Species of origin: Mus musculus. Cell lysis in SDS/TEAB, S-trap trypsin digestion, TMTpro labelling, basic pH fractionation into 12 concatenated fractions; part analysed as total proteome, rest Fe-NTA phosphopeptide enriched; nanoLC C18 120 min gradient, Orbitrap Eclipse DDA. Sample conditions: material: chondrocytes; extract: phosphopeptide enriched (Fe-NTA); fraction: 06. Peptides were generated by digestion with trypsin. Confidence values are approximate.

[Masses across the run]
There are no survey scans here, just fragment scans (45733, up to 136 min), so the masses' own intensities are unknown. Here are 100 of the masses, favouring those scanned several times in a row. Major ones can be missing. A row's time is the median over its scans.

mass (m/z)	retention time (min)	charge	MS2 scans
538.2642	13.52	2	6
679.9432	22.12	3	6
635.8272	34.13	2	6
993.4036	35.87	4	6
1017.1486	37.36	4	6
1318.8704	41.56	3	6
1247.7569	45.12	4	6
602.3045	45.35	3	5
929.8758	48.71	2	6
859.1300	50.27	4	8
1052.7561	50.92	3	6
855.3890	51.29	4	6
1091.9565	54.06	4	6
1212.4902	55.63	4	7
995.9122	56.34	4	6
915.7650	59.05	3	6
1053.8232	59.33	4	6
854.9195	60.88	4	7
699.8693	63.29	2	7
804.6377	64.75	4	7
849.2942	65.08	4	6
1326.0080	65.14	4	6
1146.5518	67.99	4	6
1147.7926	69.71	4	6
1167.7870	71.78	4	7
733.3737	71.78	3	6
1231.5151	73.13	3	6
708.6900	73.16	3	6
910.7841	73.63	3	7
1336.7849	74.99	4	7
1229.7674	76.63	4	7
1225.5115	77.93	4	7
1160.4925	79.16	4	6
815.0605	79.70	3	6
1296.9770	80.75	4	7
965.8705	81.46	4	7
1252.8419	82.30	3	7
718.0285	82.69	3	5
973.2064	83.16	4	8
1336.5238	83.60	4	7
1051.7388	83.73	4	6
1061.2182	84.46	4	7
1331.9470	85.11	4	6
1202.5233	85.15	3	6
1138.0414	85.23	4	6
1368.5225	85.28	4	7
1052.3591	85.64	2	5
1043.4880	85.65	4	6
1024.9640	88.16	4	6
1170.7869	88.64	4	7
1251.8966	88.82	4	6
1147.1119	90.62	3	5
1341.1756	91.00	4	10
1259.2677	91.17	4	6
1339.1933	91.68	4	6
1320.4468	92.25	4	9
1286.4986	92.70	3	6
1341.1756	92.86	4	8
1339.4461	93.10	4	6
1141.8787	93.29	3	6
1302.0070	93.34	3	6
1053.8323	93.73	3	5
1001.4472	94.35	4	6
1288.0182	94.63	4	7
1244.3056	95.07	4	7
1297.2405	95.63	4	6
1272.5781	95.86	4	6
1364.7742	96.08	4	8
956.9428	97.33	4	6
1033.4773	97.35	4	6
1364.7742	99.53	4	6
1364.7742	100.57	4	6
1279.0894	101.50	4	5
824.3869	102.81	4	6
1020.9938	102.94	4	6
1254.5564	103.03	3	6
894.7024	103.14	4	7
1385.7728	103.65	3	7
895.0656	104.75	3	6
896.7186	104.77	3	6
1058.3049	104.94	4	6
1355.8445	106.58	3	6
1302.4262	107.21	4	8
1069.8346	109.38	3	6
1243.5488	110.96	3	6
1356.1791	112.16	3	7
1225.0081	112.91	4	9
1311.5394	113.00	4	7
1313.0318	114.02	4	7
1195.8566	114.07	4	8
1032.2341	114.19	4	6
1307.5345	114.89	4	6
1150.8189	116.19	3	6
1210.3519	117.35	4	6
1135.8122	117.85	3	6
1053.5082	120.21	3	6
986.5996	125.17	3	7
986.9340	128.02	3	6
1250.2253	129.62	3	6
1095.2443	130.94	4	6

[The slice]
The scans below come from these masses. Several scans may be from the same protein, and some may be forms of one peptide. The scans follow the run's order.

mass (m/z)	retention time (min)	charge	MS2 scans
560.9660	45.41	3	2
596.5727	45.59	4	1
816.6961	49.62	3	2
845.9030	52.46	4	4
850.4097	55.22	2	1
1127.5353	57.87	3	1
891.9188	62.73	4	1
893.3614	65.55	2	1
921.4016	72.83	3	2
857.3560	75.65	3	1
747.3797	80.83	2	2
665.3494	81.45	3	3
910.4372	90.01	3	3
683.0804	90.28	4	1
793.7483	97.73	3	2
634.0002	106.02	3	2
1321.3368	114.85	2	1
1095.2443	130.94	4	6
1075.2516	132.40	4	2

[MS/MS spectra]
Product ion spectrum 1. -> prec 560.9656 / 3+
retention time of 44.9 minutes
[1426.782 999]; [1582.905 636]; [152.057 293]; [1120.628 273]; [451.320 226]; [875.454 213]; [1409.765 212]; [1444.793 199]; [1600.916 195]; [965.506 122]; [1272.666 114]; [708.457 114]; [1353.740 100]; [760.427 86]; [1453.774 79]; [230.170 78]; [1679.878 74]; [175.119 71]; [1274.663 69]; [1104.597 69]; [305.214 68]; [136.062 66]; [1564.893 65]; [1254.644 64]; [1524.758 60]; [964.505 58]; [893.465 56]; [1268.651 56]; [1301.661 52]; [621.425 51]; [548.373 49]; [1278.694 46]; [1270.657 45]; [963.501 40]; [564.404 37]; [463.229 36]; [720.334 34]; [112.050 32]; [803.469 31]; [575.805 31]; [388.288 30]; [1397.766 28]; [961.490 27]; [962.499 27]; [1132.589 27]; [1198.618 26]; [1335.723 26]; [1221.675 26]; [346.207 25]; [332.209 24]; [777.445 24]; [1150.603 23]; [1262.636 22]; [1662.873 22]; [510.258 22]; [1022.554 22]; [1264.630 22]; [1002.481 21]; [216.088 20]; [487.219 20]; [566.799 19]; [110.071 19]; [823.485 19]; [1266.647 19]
Match: [TMTpro]-RTES[Phospho]DSGLK[TMTpro], probability 95%
Protein: A-kinase anchor protein 13 (Akap13, E9Q394)
Assigned peaks: 451.32 = y1, 564.40 = y2, 621.43 = y3, 708.46 = y4, 823.49 = y5, 346.21 = b3^2+, 487.22 = b5^2+, 760.43 = b4-98, 875.45 = b5-98, 510.26 = b7-98^2+, 1132.59 = b8-98, 566.80 = b8-98^2+, 305.21 = tag ion

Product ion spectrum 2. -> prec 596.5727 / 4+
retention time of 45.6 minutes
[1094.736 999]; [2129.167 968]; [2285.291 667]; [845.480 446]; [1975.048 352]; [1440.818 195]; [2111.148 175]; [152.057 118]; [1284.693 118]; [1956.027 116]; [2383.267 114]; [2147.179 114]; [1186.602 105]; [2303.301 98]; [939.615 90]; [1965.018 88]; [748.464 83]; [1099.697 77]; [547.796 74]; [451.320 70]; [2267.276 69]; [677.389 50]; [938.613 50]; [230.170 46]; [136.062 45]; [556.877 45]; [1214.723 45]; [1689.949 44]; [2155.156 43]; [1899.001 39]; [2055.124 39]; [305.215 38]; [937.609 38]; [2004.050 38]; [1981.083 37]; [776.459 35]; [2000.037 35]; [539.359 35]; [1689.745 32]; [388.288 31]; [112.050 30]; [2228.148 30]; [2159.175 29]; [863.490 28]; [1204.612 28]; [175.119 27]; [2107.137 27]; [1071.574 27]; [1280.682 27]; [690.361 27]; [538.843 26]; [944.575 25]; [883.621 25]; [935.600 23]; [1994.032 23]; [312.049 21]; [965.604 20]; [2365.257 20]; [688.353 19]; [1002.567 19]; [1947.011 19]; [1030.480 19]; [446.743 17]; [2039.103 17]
Match: [TMTpro]-RESVS[Phospho]PEDSEK[TMTpro]K[TMTpro], probability 99%
Protein: Replication factor C subunit 1 (Rfc1, P35601)
Assigned peaks: 451.32 = y1, 883.62 = y2, 1099.70 = y4, 1214.72 = y5, 1440.82 = y7, 677.39 = b3, 776.46 = b4, 845.48 = b5-98, 1071.57 = b7-98, 1186.60 = b8-98, 748.46 = a4, 2383.27 = precursor, 305.22 = tag ion

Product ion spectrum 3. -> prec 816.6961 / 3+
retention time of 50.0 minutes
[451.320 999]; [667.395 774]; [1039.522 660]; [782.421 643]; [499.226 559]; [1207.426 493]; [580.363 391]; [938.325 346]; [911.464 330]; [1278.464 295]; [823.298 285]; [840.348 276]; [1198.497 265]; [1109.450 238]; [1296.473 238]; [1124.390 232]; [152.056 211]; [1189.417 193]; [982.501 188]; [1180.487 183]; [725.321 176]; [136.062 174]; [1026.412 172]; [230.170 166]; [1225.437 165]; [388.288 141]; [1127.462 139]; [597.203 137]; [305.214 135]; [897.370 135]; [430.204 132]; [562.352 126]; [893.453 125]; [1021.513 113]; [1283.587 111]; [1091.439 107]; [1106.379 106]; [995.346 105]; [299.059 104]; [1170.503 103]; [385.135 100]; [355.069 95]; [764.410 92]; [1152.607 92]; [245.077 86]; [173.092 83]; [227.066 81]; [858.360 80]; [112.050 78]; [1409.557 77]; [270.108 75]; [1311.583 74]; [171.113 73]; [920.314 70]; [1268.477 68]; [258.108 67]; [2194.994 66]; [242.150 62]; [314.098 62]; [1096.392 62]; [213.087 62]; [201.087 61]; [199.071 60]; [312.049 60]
Match: unassigned

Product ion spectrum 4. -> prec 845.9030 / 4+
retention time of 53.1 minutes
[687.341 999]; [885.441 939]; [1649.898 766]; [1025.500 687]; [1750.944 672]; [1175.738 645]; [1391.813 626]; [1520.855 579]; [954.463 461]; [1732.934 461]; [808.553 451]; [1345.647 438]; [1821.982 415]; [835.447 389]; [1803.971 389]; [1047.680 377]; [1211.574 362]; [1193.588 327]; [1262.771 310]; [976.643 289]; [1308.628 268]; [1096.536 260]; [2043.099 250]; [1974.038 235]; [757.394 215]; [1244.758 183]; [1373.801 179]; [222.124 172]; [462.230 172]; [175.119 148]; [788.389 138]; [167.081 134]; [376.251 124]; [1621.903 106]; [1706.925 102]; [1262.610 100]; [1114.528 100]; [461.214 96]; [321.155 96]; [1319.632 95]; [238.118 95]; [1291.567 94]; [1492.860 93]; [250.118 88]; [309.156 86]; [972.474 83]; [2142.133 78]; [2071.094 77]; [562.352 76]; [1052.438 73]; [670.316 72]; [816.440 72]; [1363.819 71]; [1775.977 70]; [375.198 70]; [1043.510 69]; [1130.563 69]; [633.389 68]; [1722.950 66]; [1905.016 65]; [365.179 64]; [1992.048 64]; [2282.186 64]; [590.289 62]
Match: [TMTpro]-AK[TMTpro]PAAQSEEETATS[Phospho]PAAS[Phospho]PTPQSAER, probability 95%
Protein: Eukaryotic translation initiation factor 3 subunit B (Eif3b, Q8JZQ9)
Assigned peaks: 175.12 = y1, 375.20 = y3, 462.23 = y4, 590.29 = y5, 687.34 = y6, 788.39 = y7, 885.44 = y8, 1052.44 = y9, 1291.57 = y12, 376.25 = b1, 808.55 = b2, 976.64 = b4, 1047.68 = b5, 1175.74 = b6, 1262.77 = b7, 1391.81 = b8, 1520.86 = b9, 1649.90 = b10, 1750.94 = b11, 1821.98 = b12, 670.32 = y6-17, 954.46 = y9-98, 1025.50 = y10-98, 1096.54 = y11-98, 1193.59 = y12-98, 1244.76 = b7-18, 1373.80 = b8-18, 816.44 = b10-18^2+, 1732.93 = b11-18, 1803.97 = b12-18, 1905.02 = b13-18, 1992.05 = b14-98, 1363.82 = a8, 1492.86 = a9, 1621.90 = a10, 1722.95 = a11

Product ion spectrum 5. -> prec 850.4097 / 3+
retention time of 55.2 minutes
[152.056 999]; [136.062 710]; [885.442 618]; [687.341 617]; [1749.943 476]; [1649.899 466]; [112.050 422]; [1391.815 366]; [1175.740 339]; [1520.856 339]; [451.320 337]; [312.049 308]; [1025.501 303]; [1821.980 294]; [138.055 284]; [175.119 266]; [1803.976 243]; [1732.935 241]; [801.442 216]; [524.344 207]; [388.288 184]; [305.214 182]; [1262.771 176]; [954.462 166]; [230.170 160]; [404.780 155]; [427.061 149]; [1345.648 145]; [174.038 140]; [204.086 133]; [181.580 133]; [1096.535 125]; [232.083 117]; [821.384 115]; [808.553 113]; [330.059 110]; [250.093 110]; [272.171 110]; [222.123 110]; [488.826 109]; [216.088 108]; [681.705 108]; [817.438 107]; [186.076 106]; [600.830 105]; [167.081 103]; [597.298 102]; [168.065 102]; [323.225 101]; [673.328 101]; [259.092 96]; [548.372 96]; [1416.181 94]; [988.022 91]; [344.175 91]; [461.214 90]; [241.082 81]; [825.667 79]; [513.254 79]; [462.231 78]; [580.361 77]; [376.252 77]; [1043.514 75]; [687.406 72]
Against scan 4, this peptide measures about 831.38 Da lighter. Shared peaks include that scan's b1, y1, y4, y6 and y8.
Match: [TMTpro]-AQSEEETATSPAASPTPQSAER, probability 55% or another sequence or form, probability 45%
Protein: Eukaryotic translation initiation factor 3 subunit B (Eif3b, Q8JZQ9), if the peptide is right
Assigned peaks: 175.12 = y1, 462.23 = y4, 687.34 = y6, 344.18 = y6^2+, 885.44 = y8, 1043.51 = y10, 376.25 = b1, 954.46 = y9-18, 1025.50 = y10-18, 513.25 = y10-18^2+, 1096.54 = y11-18, 597.30 = y12-18^2+, 305.21 = tag ion

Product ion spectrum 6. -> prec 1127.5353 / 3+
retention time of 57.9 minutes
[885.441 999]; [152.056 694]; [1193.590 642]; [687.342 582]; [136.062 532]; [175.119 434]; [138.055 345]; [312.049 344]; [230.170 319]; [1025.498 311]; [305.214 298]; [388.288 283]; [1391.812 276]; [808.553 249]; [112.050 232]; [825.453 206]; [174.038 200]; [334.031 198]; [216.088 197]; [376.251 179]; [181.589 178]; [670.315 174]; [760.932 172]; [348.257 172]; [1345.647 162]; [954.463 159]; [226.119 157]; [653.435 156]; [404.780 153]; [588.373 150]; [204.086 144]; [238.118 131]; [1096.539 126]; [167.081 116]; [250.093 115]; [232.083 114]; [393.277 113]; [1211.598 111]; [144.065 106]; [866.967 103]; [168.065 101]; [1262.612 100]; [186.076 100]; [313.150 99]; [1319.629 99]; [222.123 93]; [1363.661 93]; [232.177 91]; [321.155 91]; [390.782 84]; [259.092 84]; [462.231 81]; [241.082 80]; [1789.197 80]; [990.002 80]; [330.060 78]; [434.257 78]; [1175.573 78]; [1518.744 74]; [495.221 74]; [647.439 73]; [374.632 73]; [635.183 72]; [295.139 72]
Match: [TMTpro]-AK[TMTpro]PAAQSEEET[Phospho]ATSPAAS[Phospho]PTPQSAER, probability 50% or [TMTpro]-AK[TMTpro]PAAQSEEETATS[Phospho]PAAS[Phospho]PTPQSAER, probability 45% or [TMTpro]-AK[TMTpro]PAAQSEEETAT[Phospho]SPAAS[Phospho]PTPQSAER, probability 5%
The doubt is over which residue is modified.
Protein: Eukaryotic translation initiation factor 3 subunit B (Eif3b, Q8JZQ9)
Assigned peaks (first sequence): 175.12 = y1, 462.23 = y4, 687.34 = y6, 885.44 = y8, 376.25 = b1, 808.55 = b2, 404.78 = b2^2+, 588.37 = b6^2+, 1391.81 = b8, 760.93 = b9^2+, 825.45 = b10^2+, 670.32 = y6-17, 954.46 = y9-98, 1025.50 = y10-98, 1096.54 = y11-98, 1193.59 = y12-98, 866.97 = b11-98^2+, 348.26 = a1, 226.12 = internal PQ, 241.08 = internal EE-18, 259.09 = internal EE, 295.14 = internal PQS-18, 313.15 = internal PQS, 305.21 = tag ion

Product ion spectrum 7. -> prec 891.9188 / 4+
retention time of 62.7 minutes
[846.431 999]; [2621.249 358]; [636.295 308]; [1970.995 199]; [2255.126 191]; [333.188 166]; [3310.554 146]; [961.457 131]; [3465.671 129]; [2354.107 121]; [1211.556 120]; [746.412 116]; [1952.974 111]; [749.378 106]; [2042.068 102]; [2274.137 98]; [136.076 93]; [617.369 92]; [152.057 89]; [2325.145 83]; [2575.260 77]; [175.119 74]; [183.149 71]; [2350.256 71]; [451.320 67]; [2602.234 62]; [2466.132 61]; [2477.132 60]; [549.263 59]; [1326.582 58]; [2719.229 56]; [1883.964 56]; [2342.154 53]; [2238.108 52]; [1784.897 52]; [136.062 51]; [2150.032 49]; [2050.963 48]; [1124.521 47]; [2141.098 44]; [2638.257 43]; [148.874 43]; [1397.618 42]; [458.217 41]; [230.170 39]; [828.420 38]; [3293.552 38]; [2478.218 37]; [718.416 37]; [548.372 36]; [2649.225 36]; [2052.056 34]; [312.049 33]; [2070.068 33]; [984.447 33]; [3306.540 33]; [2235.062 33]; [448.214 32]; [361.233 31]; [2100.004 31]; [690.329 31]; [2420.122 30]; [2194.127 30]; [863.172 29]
Match: [TMTpro]-RSS[Phospho]EASQAEGRPQNVSVADSYDPISTDASR, probability 55% or [TMTpro]-RS[Phospho]SEASQAEGRPQNVSVADSYDPISTDASR, probability 40%
The doubt is over which residue is modified.
Protein: Transcriptional activator GLI3 (Gli3, Q61602)
Assigned peaks (first sequence): 175.12 = y1, 333.19 = y3, 448.21 = y4, 549.26 = y5, 636.30 = y6, 749.38 = y7, 846.43 = y8, 961.46 = y9, 1124.52 = y10, 1211.56 = y11, 1326.58 = y12, 1397.62 = y13, 2235.06 = y21, 458.22 = b5^2+, 690.33 = b16^3+, 2354.11 = b19, 2719.23 = b22, 828.42 = y8-18, 617.37 = b3-98, 746.41 = b4-98, 984.45 = b6-18, 1784.90 = b14-98, 1883.96 = b15-98, 1971.00 = b16-98, 2050.96 = b16-18, 2070.07 = b17-98, 2150.03 = b17-18, 2141.10 = b18-98, 2621.25 = b22-98, 136.08 = imm(Y)

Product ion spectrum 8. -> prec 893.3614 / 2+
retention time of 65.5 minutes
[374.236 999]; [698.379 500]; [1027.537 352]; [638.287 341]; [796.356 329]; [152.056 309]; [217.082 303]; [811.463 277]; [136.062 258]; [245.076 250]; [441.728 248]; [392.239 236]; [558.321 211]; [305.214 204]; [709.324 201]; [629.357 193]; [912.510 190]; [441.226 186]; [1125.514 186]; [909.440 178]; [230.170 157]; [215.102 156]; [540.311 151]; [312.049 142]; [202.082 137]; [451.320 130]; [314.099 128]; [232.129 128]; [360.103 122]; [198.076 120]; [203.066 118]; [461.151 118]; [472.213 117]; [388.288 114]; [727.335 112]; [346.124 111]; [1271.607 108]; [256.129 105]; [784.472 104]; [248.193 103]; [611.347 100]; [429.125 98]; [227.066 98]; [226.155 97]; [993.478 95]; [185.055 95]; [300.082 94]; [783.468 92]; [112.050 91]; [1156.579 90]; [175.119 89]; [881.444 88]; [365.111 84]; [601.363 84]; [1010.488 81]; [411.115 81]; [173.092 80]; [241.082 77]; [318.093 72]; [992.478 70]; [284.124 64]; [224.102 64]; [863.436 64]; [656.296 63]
Match: unknown

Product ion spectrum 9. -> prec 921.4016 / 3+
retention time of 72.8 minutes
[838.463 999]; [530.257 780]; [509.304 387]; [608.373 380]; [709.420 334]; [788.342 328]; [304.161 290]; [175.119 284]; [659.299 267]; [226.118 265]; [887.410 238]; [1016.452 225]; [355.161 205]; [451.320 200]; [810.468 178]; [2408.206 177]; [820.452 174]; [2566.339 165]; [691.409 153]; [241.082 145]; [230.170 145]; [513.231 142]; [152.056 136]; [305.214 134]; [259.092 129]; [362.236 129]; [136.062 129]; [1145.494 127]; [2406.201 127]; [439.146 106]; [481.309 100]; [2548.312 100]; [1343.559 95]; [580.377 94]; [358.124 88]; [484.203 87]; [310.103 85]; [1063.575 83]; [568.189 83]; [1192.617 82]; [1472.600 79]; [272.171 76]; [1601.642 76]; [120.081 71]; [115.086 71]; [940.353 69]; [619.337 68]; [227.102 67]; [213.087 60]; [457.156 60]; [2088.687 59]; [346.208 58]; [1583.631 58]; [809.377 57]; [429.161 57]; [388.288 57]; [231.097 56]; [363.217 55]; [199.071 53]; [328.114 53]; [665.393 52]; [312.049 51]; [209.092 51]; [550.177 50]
Match: [TMTpro]-GFVTEPQEES[Phospho]EEEVEEPEER, probability 99%
Protein: Ras GTPase-activating protein-binding protein 1 (G3bp1, P97855)
Assigned peaks: 175.12 = y1, 304.16 = y2, 530.26 = y4, 659.30 = y5, 788.34 = y6, 887.41 = y7, 1016.45 = y8, 1145.49 = y9, 362.24 = b1, 509.30 = b2, 608.37 = b3, 709.42 = b4, 838.46 = b5, 1063.58 = b7, 1192.62 = b8, 513.23 = y4-17, 1343.56 = y11-98, 1472.60 = y12-98, 1601.64 = y13-98, 691.41 = b4-18, 820.45 = b5-18, 481.31 = a2, 580.38 = a3, 810.47 = a5, 209.09 = internal EP-18, 213.09 = internal TE-18, 226.12 = internal PQ, 227.10 = internal EP, 231.10 = internal TE, 241.08 = internal EE-18, 259.09 = internal EE, 355.16 = internal EPQ, 484.20 = internal EPQE, 120.08 = imm(F), 305.21 = tag ion

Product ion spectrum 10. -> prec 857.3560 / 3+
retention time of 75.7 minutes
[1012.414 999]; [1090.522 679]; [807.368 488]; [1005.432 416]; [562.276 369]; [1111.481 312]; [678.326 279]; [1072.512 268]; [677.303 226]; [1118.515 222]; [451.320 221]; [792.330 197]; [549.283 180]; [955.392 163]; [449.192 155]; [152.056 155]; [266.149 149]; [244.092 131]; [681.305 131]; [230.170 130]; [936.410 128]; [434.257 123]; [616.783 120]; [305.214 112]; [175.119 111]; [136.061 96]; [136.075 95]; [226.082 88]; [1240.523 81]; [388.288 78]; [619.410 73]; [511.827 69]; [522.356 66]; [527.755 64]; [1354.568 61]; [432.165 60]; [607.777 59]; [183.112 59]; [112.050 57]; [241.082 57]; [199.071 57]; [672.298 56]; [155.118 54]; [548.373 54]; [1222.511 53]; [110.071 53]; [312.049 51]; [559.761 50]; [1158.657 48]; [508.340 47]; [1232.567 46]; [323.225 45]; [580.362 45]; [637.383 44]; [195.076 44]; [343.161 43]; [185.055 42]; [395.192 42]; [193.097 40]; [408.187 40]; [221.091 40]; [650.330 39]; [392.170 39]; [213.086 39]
Match: [TMTpro]-EDEEES[Phospho]LNEVGYDDIGGC[Carbamidomethyl]R, probability 99%
Protein: Transitional endoplasmic reticulum ATPase (Vcp, Q01853)
Assigned peaks: 175.12 = y1, 392.17 = y3, 449.19 = y4, 562.28 = y5, 677.30 = y6, 792.33 = y7, 955.39 = y8, 1012.41 = y9, 1111.48 = y10, 1240.52 = y11, 1354.57 = y12, 434.26 = b1, 549.28 = b2, 678.33 = b3, 807.37 = b4, 936.41 = b5, 432.17 = y4-17, 1222.51 = y11-18, 1005.43 = b6-98, 1118.52 = b7-98, 1232.57 = b8-98, 650.33 = a3, 193.10 = internal GY-28, 221.09 = internal GY, 226.08 = internal NE-18, 244.09 = internal NE, 343.16 = internal NEV, 136.08 = imm(Y), 305.21 = tag ion

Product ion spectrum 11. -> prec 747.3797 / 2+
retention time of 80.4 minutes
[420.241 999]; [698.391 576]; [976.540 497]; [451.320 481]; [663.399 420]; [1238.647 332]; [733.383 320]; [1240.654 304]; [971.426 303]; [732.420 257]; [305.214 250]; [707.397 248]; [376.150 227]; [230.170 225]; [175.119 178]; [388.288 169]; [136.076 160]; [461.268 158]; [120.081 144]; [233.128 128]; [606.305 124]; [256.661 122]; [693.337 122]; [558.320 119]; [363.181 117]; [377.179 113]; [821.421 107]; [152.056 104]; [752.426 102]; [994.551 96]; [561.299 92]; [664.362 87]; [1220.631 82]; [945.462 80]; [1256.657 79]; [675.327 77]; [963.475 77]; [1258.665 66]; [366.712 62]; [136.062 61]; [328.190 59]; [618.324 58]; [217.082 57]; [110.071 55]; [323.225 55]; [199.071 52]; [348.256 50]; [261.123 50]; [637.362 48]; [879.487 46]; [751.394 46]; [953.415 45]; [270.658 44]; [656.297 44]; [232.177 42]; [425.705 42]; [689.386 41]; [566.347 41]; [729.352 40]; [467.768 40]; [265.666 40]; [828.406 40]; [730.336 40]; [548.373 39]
Match: [TMTpro]-DPFS[Phospho]PDK[TMTpro], probability 90%
Protein: Breast cancer metastasis-suppressor 1-like protein (Brms1l, Q3U1T3)
Assigned peaks: 451.32 = y1, 566.35 = y2, 663.40 = y3, 420.24 = b1, 664.36 = b3, 732.42 = y4-98, 366.71 = y4-98^2+, 879.49 = y5-98, 976.54 = y6-98, 733.38 = b4-98, 945.46 = b6-98, 698.39 = precursor-98^2+, 120.08 = imm(F), 305.21 = tag ion

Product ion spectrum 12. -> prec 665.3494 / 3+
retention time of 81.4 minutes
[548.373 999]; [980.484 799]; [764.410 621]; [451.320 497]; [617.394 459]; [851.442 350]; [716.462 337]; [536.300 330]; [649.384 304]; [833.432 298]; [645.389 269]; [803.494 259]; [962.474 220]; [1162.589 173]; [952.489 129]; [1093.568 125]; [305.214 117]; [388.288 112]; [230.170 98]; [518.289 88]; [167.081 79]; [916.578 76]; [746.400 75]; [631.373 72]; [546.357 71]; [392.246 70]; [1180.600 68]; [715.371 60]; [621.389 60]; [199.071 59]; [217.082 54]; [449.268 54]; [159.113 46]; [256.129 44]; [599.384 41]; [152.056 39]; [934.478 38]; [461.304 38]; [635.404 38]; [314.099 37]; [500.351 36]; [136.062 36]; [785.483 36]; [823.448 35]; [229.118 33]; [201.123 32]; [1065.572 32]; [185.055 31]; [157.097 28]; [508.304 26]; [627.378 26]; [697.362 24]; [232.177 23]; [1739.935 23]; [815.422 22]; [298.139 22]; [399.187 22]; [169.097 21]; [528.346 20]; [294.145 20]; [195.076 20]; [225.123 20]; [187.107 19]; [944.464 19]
Match: [TMTpro]-SGSLDSELSVS[Phospho]PK[TMTpro], probability 99%
Protein: A-kinase anchor protein 13 (Akap13, E9Q394)
Assigned peaks: 451.32 = y1, 548.37 = y2, 715.37 = y3, 392.25 = b1, 449.27 = b2, 536.30 = b3, 649.38 = b4, 764.41 = b5, 851.44 = b6, 980.48 = b7, 1093.57 = b8, 1180.60 = b9, 617.39 = y3-98, 697.36 = y3-18, 716.46 = y4-98, 803.49 = y5-98, 916.58 = y6-98, 518.29 = b3-18, 631.37 = b4-18, 746.40 = b5-18, 833.43 = b6-18, 962.47 = b7-18, 1162.59 = b9-18, 508.30 = a3, 621.39 = a4, 823.45 = a6, 952.49 = a7, 1065.57 = a8, 159.11 = internal SV-28, 169.10 = internal SV-18, 187.11 = internal SV, 199.07 = internal SE-18, 201.12 = internal SL, 217.08 = internal SE, 229.12 = internal LD, 305.21 = tag ion

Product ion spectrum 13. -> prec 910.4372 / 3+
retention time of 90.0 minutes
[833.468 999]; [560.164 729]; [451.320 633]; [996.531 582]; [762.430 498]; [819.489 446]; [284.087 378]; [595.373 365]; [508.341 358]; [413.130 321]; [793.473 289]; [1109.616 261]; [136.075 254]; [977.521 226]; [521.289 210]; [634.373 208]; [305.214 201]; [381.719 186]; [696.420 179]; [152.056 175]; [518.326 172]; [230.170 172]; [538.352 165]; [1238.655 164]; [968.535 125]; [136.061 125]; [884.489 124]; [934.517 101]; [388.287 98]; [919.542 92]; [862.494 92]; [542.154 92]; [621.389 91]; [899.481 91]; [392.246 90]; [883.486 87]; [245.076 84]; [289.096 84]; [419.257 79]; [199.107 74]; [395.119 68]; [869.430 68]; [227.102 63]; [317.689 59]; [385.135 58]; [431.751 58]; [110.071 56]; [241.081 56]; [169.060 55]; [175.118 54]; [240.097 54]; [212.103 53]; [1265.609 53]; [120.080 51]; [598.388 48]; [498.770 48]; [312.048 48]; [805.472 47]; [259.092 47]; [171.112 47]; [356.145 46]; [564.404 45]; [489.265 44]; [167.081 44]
Match: [TMTpro]-SELQAYIEQC[Carbamidomethyl]QDS[Phospho]PTSGK[TMTpro], probability 99%
Protein: Mucolipin-1 (Mcoln1, Q99J21)
Assigned peaks: 451.32 = y1, 508.34 = y2, 595.37 = y3, 696.42 = y4, 793.47 = y5, 392.25 = b1, 521.29 = b2, 634.37 = b3, 762.43 = b4, 833.47 = b5, 996.53 = b6, 1109.62 = b7, 1238.66 = b8, 862.49 = y6-98, 431.75 = y6-98^2+, 977.52 = y7-98, 489.27 = y7-98^2+, 1265.61 = y9-98, 805.47 = a5, 968.54 = a6, 171.11 = internal PT-28, 199.11 = internal PT, 289.10 = internal QC[Carbamidomethyl], 136.08 = imm(Y), 305.21 = tag ion

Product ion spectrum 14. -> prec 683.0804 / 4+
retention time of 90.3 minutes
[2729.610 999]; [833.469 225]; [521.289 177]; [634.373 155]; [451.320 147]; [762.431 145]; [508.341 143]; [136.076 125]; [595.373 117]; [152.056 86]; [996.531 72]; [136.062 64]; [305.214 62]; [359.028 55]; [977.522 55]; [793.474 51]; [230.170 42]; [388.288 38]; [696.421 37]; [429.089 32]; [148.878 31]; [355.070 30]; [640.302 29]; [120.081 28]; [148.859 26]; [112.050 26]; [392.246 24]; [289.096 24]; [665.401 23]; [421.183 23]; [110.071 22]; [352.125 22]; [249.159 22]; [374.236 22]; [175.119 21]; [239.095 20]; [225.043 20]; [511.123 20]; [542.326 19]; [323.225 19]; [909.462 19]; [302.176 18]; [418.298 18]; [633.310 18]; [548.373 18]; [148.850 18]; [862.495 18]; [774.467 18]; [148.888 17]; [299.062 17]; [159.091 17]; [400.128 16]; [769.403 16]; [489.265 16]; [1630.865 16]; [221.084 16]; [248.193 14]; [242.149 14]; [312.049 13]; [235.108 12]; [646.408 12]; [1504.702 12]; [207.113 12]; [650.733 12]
Same neutral mass as scan 13, at another charge and at about the same time. Recurring here: that scan's b4, b5, b6, y1, y2, y3, y4 and y5.
Match: [TMTpro]-SELQAYIEQC[Carbamidomethyl]QDS[Phospho]PTSGK[TMTpro], probability 99%
Protein: Mucolipin-1 (Mcoln1, Q99J21)
Assigned peaks: 451.32 = y1, 508.34 = y2, 595.37 = y3, 696.42 = y4, 793.47 = y5, 392.25 = b1, 521.29 = b2, 634.37 = b3, 762.43 = b4, 833.47 = b5, 996.53 = b6, 862.50 = y6-98, 977.52 = y7-98, 489.27 = y7-98^2+, 633.31 = y9-98^2+, 207.11 = internal AY-28, 235.11 = internal AY, 242.15 = internal LQ, 289.10 = internal QC[Carbamidomethyl], 136.08 = imm(Y), 305.21 = tag ion

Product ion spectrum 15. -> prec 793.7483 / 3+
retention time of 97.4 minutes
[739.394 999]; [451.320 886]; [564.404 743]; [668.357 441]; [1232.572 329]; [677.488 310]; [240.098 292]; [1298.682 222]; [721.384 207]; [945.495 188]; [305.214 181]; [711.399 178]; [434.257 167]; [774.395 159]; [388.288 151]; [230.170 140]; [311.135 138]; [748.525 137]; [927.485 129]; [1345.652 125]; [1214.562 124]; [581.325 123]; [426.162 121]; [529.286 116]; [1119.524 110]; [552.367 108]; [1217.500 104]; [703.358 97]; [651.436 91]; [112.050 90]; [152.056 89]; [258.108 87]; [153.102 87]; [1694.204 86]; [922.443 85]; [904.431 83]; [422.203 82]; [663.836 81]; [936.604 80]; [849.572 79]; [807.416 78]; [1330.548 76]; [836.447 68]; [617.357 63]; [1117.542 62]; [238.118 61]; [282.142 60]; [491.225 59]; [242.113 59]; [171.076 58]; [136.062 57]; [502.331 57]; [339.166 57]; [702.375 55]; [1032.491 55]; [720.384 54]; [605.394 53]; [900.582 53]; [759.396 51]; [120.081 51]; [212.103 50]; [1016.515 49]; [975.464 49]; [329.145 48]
Match: [Acetyl]-AS[Phospho]GADSK[TMTpro]GDDLSTAILK[TMTpro], probability 80% or [Acetyl]-ASGADS[Phospho]K[TMTpro]GDDLSTAILK[TMTpro], probability 20%
The doubt is over which residue is modified.
Protein: Transitional endoplasmic reticulum ATPase (Vcp, Q01853)
Assigned peaks (first sequence): 451.32 = y1, 564.40 = y2, 677.49 = y3, 748.53 = y4, 849.57 = y5, 936.60 = y6, 1330.55 = b10, 240.10 = b3-98, 311.14 = b4-98, 426.16 = b5-98, 945.50 = b7-98, 1117.54 = b9-98, 1232.57 = b10-98, 1345.65 = b11-98, 720.38 = internal K[TMTpro]GDD, 305.21 = tag ion

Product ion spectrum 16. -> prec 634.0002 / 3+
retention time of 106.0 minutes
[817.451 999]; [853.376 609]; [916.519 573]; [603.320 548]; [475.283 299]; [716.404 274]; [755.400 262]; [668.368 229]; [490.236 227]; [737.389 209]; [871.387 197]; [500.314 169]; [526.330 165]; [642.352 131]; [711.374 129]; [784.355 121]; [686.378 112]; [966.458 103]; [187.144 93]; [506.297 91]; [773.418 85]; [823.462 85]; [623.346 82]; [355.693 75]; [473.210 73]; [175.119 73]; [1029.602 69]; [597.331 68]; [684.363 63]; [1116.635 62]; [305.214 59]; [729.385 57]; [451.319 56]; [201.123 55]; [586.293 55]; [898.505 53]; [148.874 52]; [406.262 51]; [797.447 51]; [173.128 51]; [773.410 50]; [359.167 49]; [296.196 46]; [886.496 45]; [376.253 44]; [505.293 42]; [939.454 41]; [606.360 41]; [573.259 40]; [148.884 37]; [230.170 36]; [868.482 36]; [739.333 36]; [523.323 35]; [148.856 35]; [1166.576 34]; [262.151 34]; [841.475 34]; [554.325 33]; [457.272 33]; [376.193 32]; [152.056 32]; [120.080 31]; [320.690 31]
Match: [TMTpro]-TS[Phospho]PNSLVTILNNSR, probability 99%
Protein: Transcriptional activator GLI3 (Gli3, Q61602)
Assigned peaks: 175.12 = y1, 262.15 = y2, 376.19 = y3, 490.24 = y4, 603.32 = y5, 716.40 = y6, 817.45 = y7, 916.52 = y8, 1029.60 = y9, 1116.64 = y10, 406.26 = b1, 573.26 = b2, 784.36 = b4, 871.39 = b5, 359.17 = y3-17, 473.21 = y4-17, 586.29 = y5-17, 898.51 = y8-18, 506.30 = y9-18^2+, 475.28 = b2-98, 686.38 = b4-98, 773.41 = b5-98, 853.38 = b5-18, 886.50 = b6-98, 966.46 = b6-18, 1166.58 = b8-18, 173.13 = internal SL-28, 201.12 = internal SL, 305.21 = tag ion

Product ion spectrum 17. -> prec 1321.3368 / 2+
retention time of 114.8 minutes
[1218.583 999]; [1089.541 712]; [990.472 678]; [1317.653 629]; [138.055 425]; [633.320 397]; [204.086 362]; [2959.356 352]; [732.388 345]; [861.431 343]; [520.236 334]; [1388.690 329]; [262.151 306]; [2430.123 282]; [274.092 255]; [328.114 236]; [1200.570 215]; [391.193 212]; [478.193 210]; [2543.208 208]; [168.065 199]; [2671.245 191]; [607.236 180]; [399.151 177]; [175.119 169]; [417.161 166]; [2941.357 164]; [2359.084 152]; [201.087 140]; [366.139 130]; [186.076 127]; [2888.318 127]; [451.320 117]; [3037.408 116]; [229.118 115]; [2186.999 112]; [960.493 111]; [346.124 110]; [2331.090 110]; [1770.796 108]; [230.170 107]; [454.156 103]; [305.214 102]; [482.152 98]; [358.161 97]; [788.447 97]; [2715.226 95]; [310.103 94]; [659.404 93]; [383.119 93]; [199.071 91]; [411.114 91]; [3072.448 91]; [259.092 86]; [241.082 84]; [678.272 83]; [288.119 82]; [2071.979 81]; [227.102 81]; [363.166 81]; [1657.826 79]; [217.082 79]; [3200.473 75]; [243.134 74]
Match: not identified

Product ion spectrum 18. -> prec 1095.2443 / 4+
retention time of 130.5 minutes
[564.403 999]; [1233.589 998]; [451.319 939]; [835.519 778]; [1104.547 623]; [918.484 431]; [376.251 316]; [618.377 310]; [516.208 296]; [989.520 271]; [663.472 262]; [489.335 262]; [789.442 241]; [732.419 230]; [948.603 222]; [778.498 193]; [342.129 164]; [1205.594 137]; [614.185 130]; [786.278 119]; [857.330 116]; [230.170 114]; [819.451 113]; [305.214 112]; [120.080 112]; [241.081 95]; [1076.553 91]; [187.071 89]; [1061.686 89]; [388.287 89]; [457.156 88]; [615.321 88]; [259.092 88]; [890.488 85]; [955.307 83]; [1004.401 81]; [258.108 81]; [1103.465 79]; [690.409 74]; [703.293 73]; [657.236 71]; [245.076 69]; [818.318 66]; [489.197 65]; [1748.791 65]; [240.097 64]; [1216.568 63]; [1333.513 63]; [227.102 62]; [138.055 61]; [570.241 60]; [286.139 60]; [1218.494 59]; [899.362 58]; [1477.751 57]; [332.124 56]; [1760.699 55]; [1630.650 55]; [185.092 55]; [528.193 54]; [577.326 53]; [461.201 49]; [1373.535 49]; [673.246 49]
Match: [TMTpro]-ALENGEADEPSFS[Phospho]DPEDFVDDVS[Phospho]EEELLGDVLK[TMTpro], probability 45% or [TMTpro]-ALENGEADEPS[Phospho]FSDPEDFVDDVS[Phospho]EEELLGDVLK[TMTpro], probability 40% or [TMTpro]-ALENGEADEPS[Phospho]FS[Phospho]DPEDFVDDVSEEELLGDVLK[TMTpro], probability 10%
The doubt is over which residue is modified.
Protein: Eukaryotic translation initiation factor 3 subunit B (Eif3b, Q8JZQ9)
Assigned peaks (first sequence): 451.32 = y1, 564.40 = y2, 663.47 = y3, 778.50 = y4, 835.52 = y5, 948.60 = y6, 1061.69 = y7, 376.25 = b1, 489.34 = b2, 618.38 = b3, 732.42 = b4, 789.44 = b5, 918.48 = b6, 989.52 = b7, 1104.55 = b8, 1233.59 = b9, 1216.57 = b9-17, 1748.79 = b14-98, 890.49 = a6, 1076.55 = a8, 1205.59 = a9, 185.09 = internal PS, 187.07 = internal GE, 227.10 = internal EP, 240.10 = internal GEA-18, 241.08 = internal EE-18, 245.08 = internal DE, 258.11 = internal GEA, 259.09 = internal EE, 286.14 = internal LGD, 342.13 = internal DEP, 457.16 = internal DPED, 461.20 = internal EPSF, 489.20 = internal PEDF, 614.19 = internal PSFS[Phospho]D, 703.29 = internal PEDFVD, 120.08 = imm(F), 305.21 = tag ion

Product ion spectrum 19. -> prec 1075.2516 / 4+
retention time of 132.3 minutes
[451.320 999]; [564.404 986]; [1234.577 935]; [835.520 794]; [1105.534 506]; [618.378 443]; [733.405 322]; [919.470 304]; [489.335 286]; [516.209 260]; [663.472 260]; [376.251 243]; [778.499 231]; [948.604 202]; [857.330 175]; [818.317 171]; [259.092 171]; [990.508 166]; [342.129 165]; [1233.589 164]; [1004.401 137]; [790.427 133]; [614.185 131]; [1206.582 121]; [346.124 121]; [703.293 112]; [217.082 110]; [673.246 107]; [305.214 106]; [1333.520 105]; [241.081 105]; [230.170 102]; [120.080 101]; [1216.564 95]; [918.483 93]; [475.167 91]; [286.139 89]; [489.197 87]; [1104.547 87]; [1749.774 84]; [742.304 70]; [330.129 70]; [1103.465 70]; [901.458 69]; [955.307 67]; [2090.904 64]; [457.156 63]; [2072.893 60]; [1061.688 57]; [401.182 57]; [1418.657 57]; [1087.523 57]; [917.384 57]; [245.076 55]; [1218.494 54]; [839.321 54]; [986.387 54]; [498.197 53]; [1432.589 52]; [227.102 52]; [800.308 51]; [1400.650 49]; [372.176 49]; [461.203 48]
Match: [TMTpro]-ALENGEADEPSFSDPEDFVDDVS[Phospho]EEELLGDVLK[TMTpro], probability 35% or [TMTpro]-ALENGEADEPSFS[Phospho]DPEDFVDDVSEEELLGDVLK[TMTpro], probability 30% or [TMTpro]-ALENGEADEPS[Phospho]FSDPEDFVDDVSEEELLGDVLK[TMTpro], probability 25%
The doubt is over which residue is modified.
Protein: Eukaryotic translation initiation factor 3 subunit B (Eif3b, Q8JZQ9)
Assigned peaks (first sequence): 451.32 = y1, 564.40 = y2, 663.47 = y3, 778.50 = y4, 835.52 = y5, 948.60 = y6, 1061.69 = y7, 376.25 = b1, 489.34 = b2, 618.38 = b3, 918.48 = b6, 1104.55 = b8, 1233.59 = b9, 901.46 = b6-17, 1087.52 = b8-17, 1216.56 = b9-17, 1400.65 = b11-17, 1749.77 = b14-17, 2090.90 = b17-17, 217.08 = internal DE-28, 227.10 = internal EP, 241.08 = internal EE-18, 245.08 = internal DE, 259.09 = internal EE, 286.14 = internal LGD, 330.13 = internal VDD, 342.13 = internal DEP, 372.18 = internal EEL, 457.16 = internal DPED, 461.20 = internal EPSF, 489.20 = internal PEDF, 703.29 = internal PEDFVD, 120.08 = imm(F), 305.21 = tag ion

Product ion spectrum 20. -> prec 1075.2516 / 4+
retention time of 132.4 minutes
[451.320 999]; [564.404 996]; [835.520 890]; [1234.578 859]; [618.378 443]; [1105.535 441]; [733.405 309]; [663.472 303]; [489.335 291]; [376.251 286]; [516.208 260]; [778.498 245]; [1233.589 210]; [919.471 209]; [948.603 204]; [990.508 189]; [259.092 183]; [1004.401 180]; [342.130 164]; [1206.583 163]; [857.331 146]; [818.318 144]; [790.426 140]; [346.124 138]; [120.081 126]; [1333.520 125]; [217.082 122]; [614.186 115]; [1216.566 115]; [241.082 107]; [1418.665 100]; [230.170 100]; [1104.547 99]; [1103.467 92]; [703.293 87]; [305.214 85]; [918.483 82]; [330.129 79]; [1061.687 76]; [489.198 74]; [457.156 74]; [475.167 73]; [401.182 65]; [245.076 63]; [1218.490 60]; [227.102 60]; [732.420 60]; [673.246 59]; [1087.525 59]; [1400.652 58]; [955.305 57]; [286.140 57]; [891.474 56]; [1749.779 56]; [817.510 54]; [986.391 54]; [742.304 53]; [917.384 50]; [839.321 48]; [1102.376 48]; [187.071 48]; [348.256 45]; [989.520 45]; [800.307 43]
Match: [TMTpro]-ALENGEADEPSFSDPEDFVDDVS[Phospho]EEELLGDVLK[TMTpro], probability 30% or [TMTpro]-ALENGEADEPS[Phospho]FSDPEDFVDDVSEEELLGDVLK[TMTpro], probability 30% or [TMTpro]-ALENGEADEPSFS[Phospho]DPEDFVDDVSEEELLGDVLK[TMTpro], probability 25%
The doubt is over which residue is modified.
Protein: Eukaryotic translation initiation factor 3 subunit B (Eif3b, Q8JZQ9)
Assigned peaks (first sequence): 451.32 = y1, 564.40 = y2, 663.47 = y3, 778.50 = y4, 835.52 = y5, 948.60 = y6, 1061.69 = y7, 376.25 = b1, 489.34 = b2, 618.38 = b3, 732.42 = b4, 918.48 = b6, 989.52 = b7, 1104.55 = b8, 1233.59 = b9, 817.51 = y5-18, 1087.53 = b8-17, 1216.57 = b9-17, 1400.65 = b11-17, 1749.78 = b14-17, 348.26 = a1, 187.07 = internal GE, 217.08 = internal DE-28, 227.10 = internal EP, 241.08 = internal EE-18, 245.08 = internal DE, 259.09 = internal EE, 286.14 = internal LGD, 330.13 = internal VDD, 342.13 = internal DEP, 457.16 = internal DPED, 489.20 = internal PEDF, 703.29 = internal PEDFVD, 120.08 = imm(F), 305.21 = tag ion

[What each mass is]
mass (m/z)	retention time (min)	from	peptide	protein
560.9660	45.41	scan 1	[TMTpro]-RTES[Phospho]DSGLK[TMTpro]	Akap13
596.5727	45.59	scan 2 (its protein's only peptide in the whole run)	[TMTpro]-RESVS[Phospho]PEDSEK[TMTpro]K[TMTpro]	Rfc1 (rests on one peptide)
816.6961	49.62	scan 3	not assigned	-
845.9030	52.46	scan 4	[TMTpro]-AK[TMTpro]PAAQSEEETATS[Phospho]PAAS[Phospho]PTPQSAER	Eif3b
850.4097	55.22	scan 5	[TMTpro]-AQSEEETATSPAASPTPQSAER (uncertain)	Eif3b, if the peptide is right
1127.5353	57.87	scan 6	[TMTpro]-AK[TMTpro]PAAQSEEET[Phospho]ATSPAAS[Phospho]PTPQSAER (site uncertain)	Eif3b
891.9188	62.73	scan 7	[TMTpro]-RSS[Phospho]EASQAEGRPQNVSVADSYDPISTDASR (site uncertain)	Gli3
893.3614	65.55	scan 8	not assigned	-
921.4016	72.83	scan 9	[TMTpro]-GFVTEPQEES[Phospho]EEEVEEPEER	G3bp1
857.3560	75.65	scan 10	[TMTpro]-EDEEES[Phospho]LNEVGYDDIGGC[Carbamidomethyl]R	Vcp
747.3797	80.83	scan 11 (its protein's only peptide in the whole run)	[TMTpro]-DPFS[Phospho]PDK[TMTpro]	Brms1l (rests on one peptide)
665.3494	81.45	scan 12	[TMTpro]-SGSLDSELSVS[Phospho]PK[TMTpro]	Akap13
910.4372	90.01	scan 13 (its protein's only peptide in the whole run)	[TMTpro]-SELQAYIEQC[Carbamidomethyl]QDS[Phospho]PTSGK[TMTpro]	Mcoln1 (rests on one peptide)
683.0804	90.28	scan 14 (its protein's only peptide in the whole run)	[TMTpro]-SELQAYIEQC[Carbamidomethyl]QDS[Phospho]PTSGK[TMTpro]	Mcoln1 (rests on one peptide)
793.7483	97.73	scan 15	[Acetyl]-AS[Phospho]GADSK[TMTpro]GDDLSTAILK[TMTpro] (site uncertain)	Vcp
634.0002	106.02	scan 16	[TMTpro]-TS[Phospho]PNSLVTILNNSR	Gli3
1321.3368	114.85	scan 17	not assigned	-
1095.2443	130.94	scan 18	[TMTpro]-ALENGEADEPSFS[Phospho]DPEDFVDDVS[Phospho]EEELLGDVLK[TMTpro] (site uncertain)	Eif3b
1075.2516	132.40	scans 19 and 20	[TMTpro]-ALENGEADEPSFSDPEDFVDDVS[Phospho]EEELLGDVLK[TMTpro] (site uncertain)	Eif3b

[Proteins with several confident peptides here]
- Scans 1 and 12: 2 peptides of A-kinase anchor protein 13 (Akap13, E9Q394). These scans cover residues 2459-2467 and 2682-2694 of its 2776 residues.
- Scans 4, 6, 18, 19 and 20: 2 peptides of Eukaryotic translation initiation factor 3 subunit B (Eif3b, Q8JZQ9). These scans cover residues 62-87 and 131-163 of its 803 residues. Scan 5 may belong here too.
- Scans 7 and 16: 2 peptides of Transcriptional activator GLI3 (Gli3, Q61602). These scans cover residues 312-325 and 875-904 of its 1583 residues.
- Scans 10 and 15: 2 peptides of Transitional endoplasmic reticulum ATPase (Vcp, Q01853). These scans cover residues 2-18 and 192-210 of its 806 residues.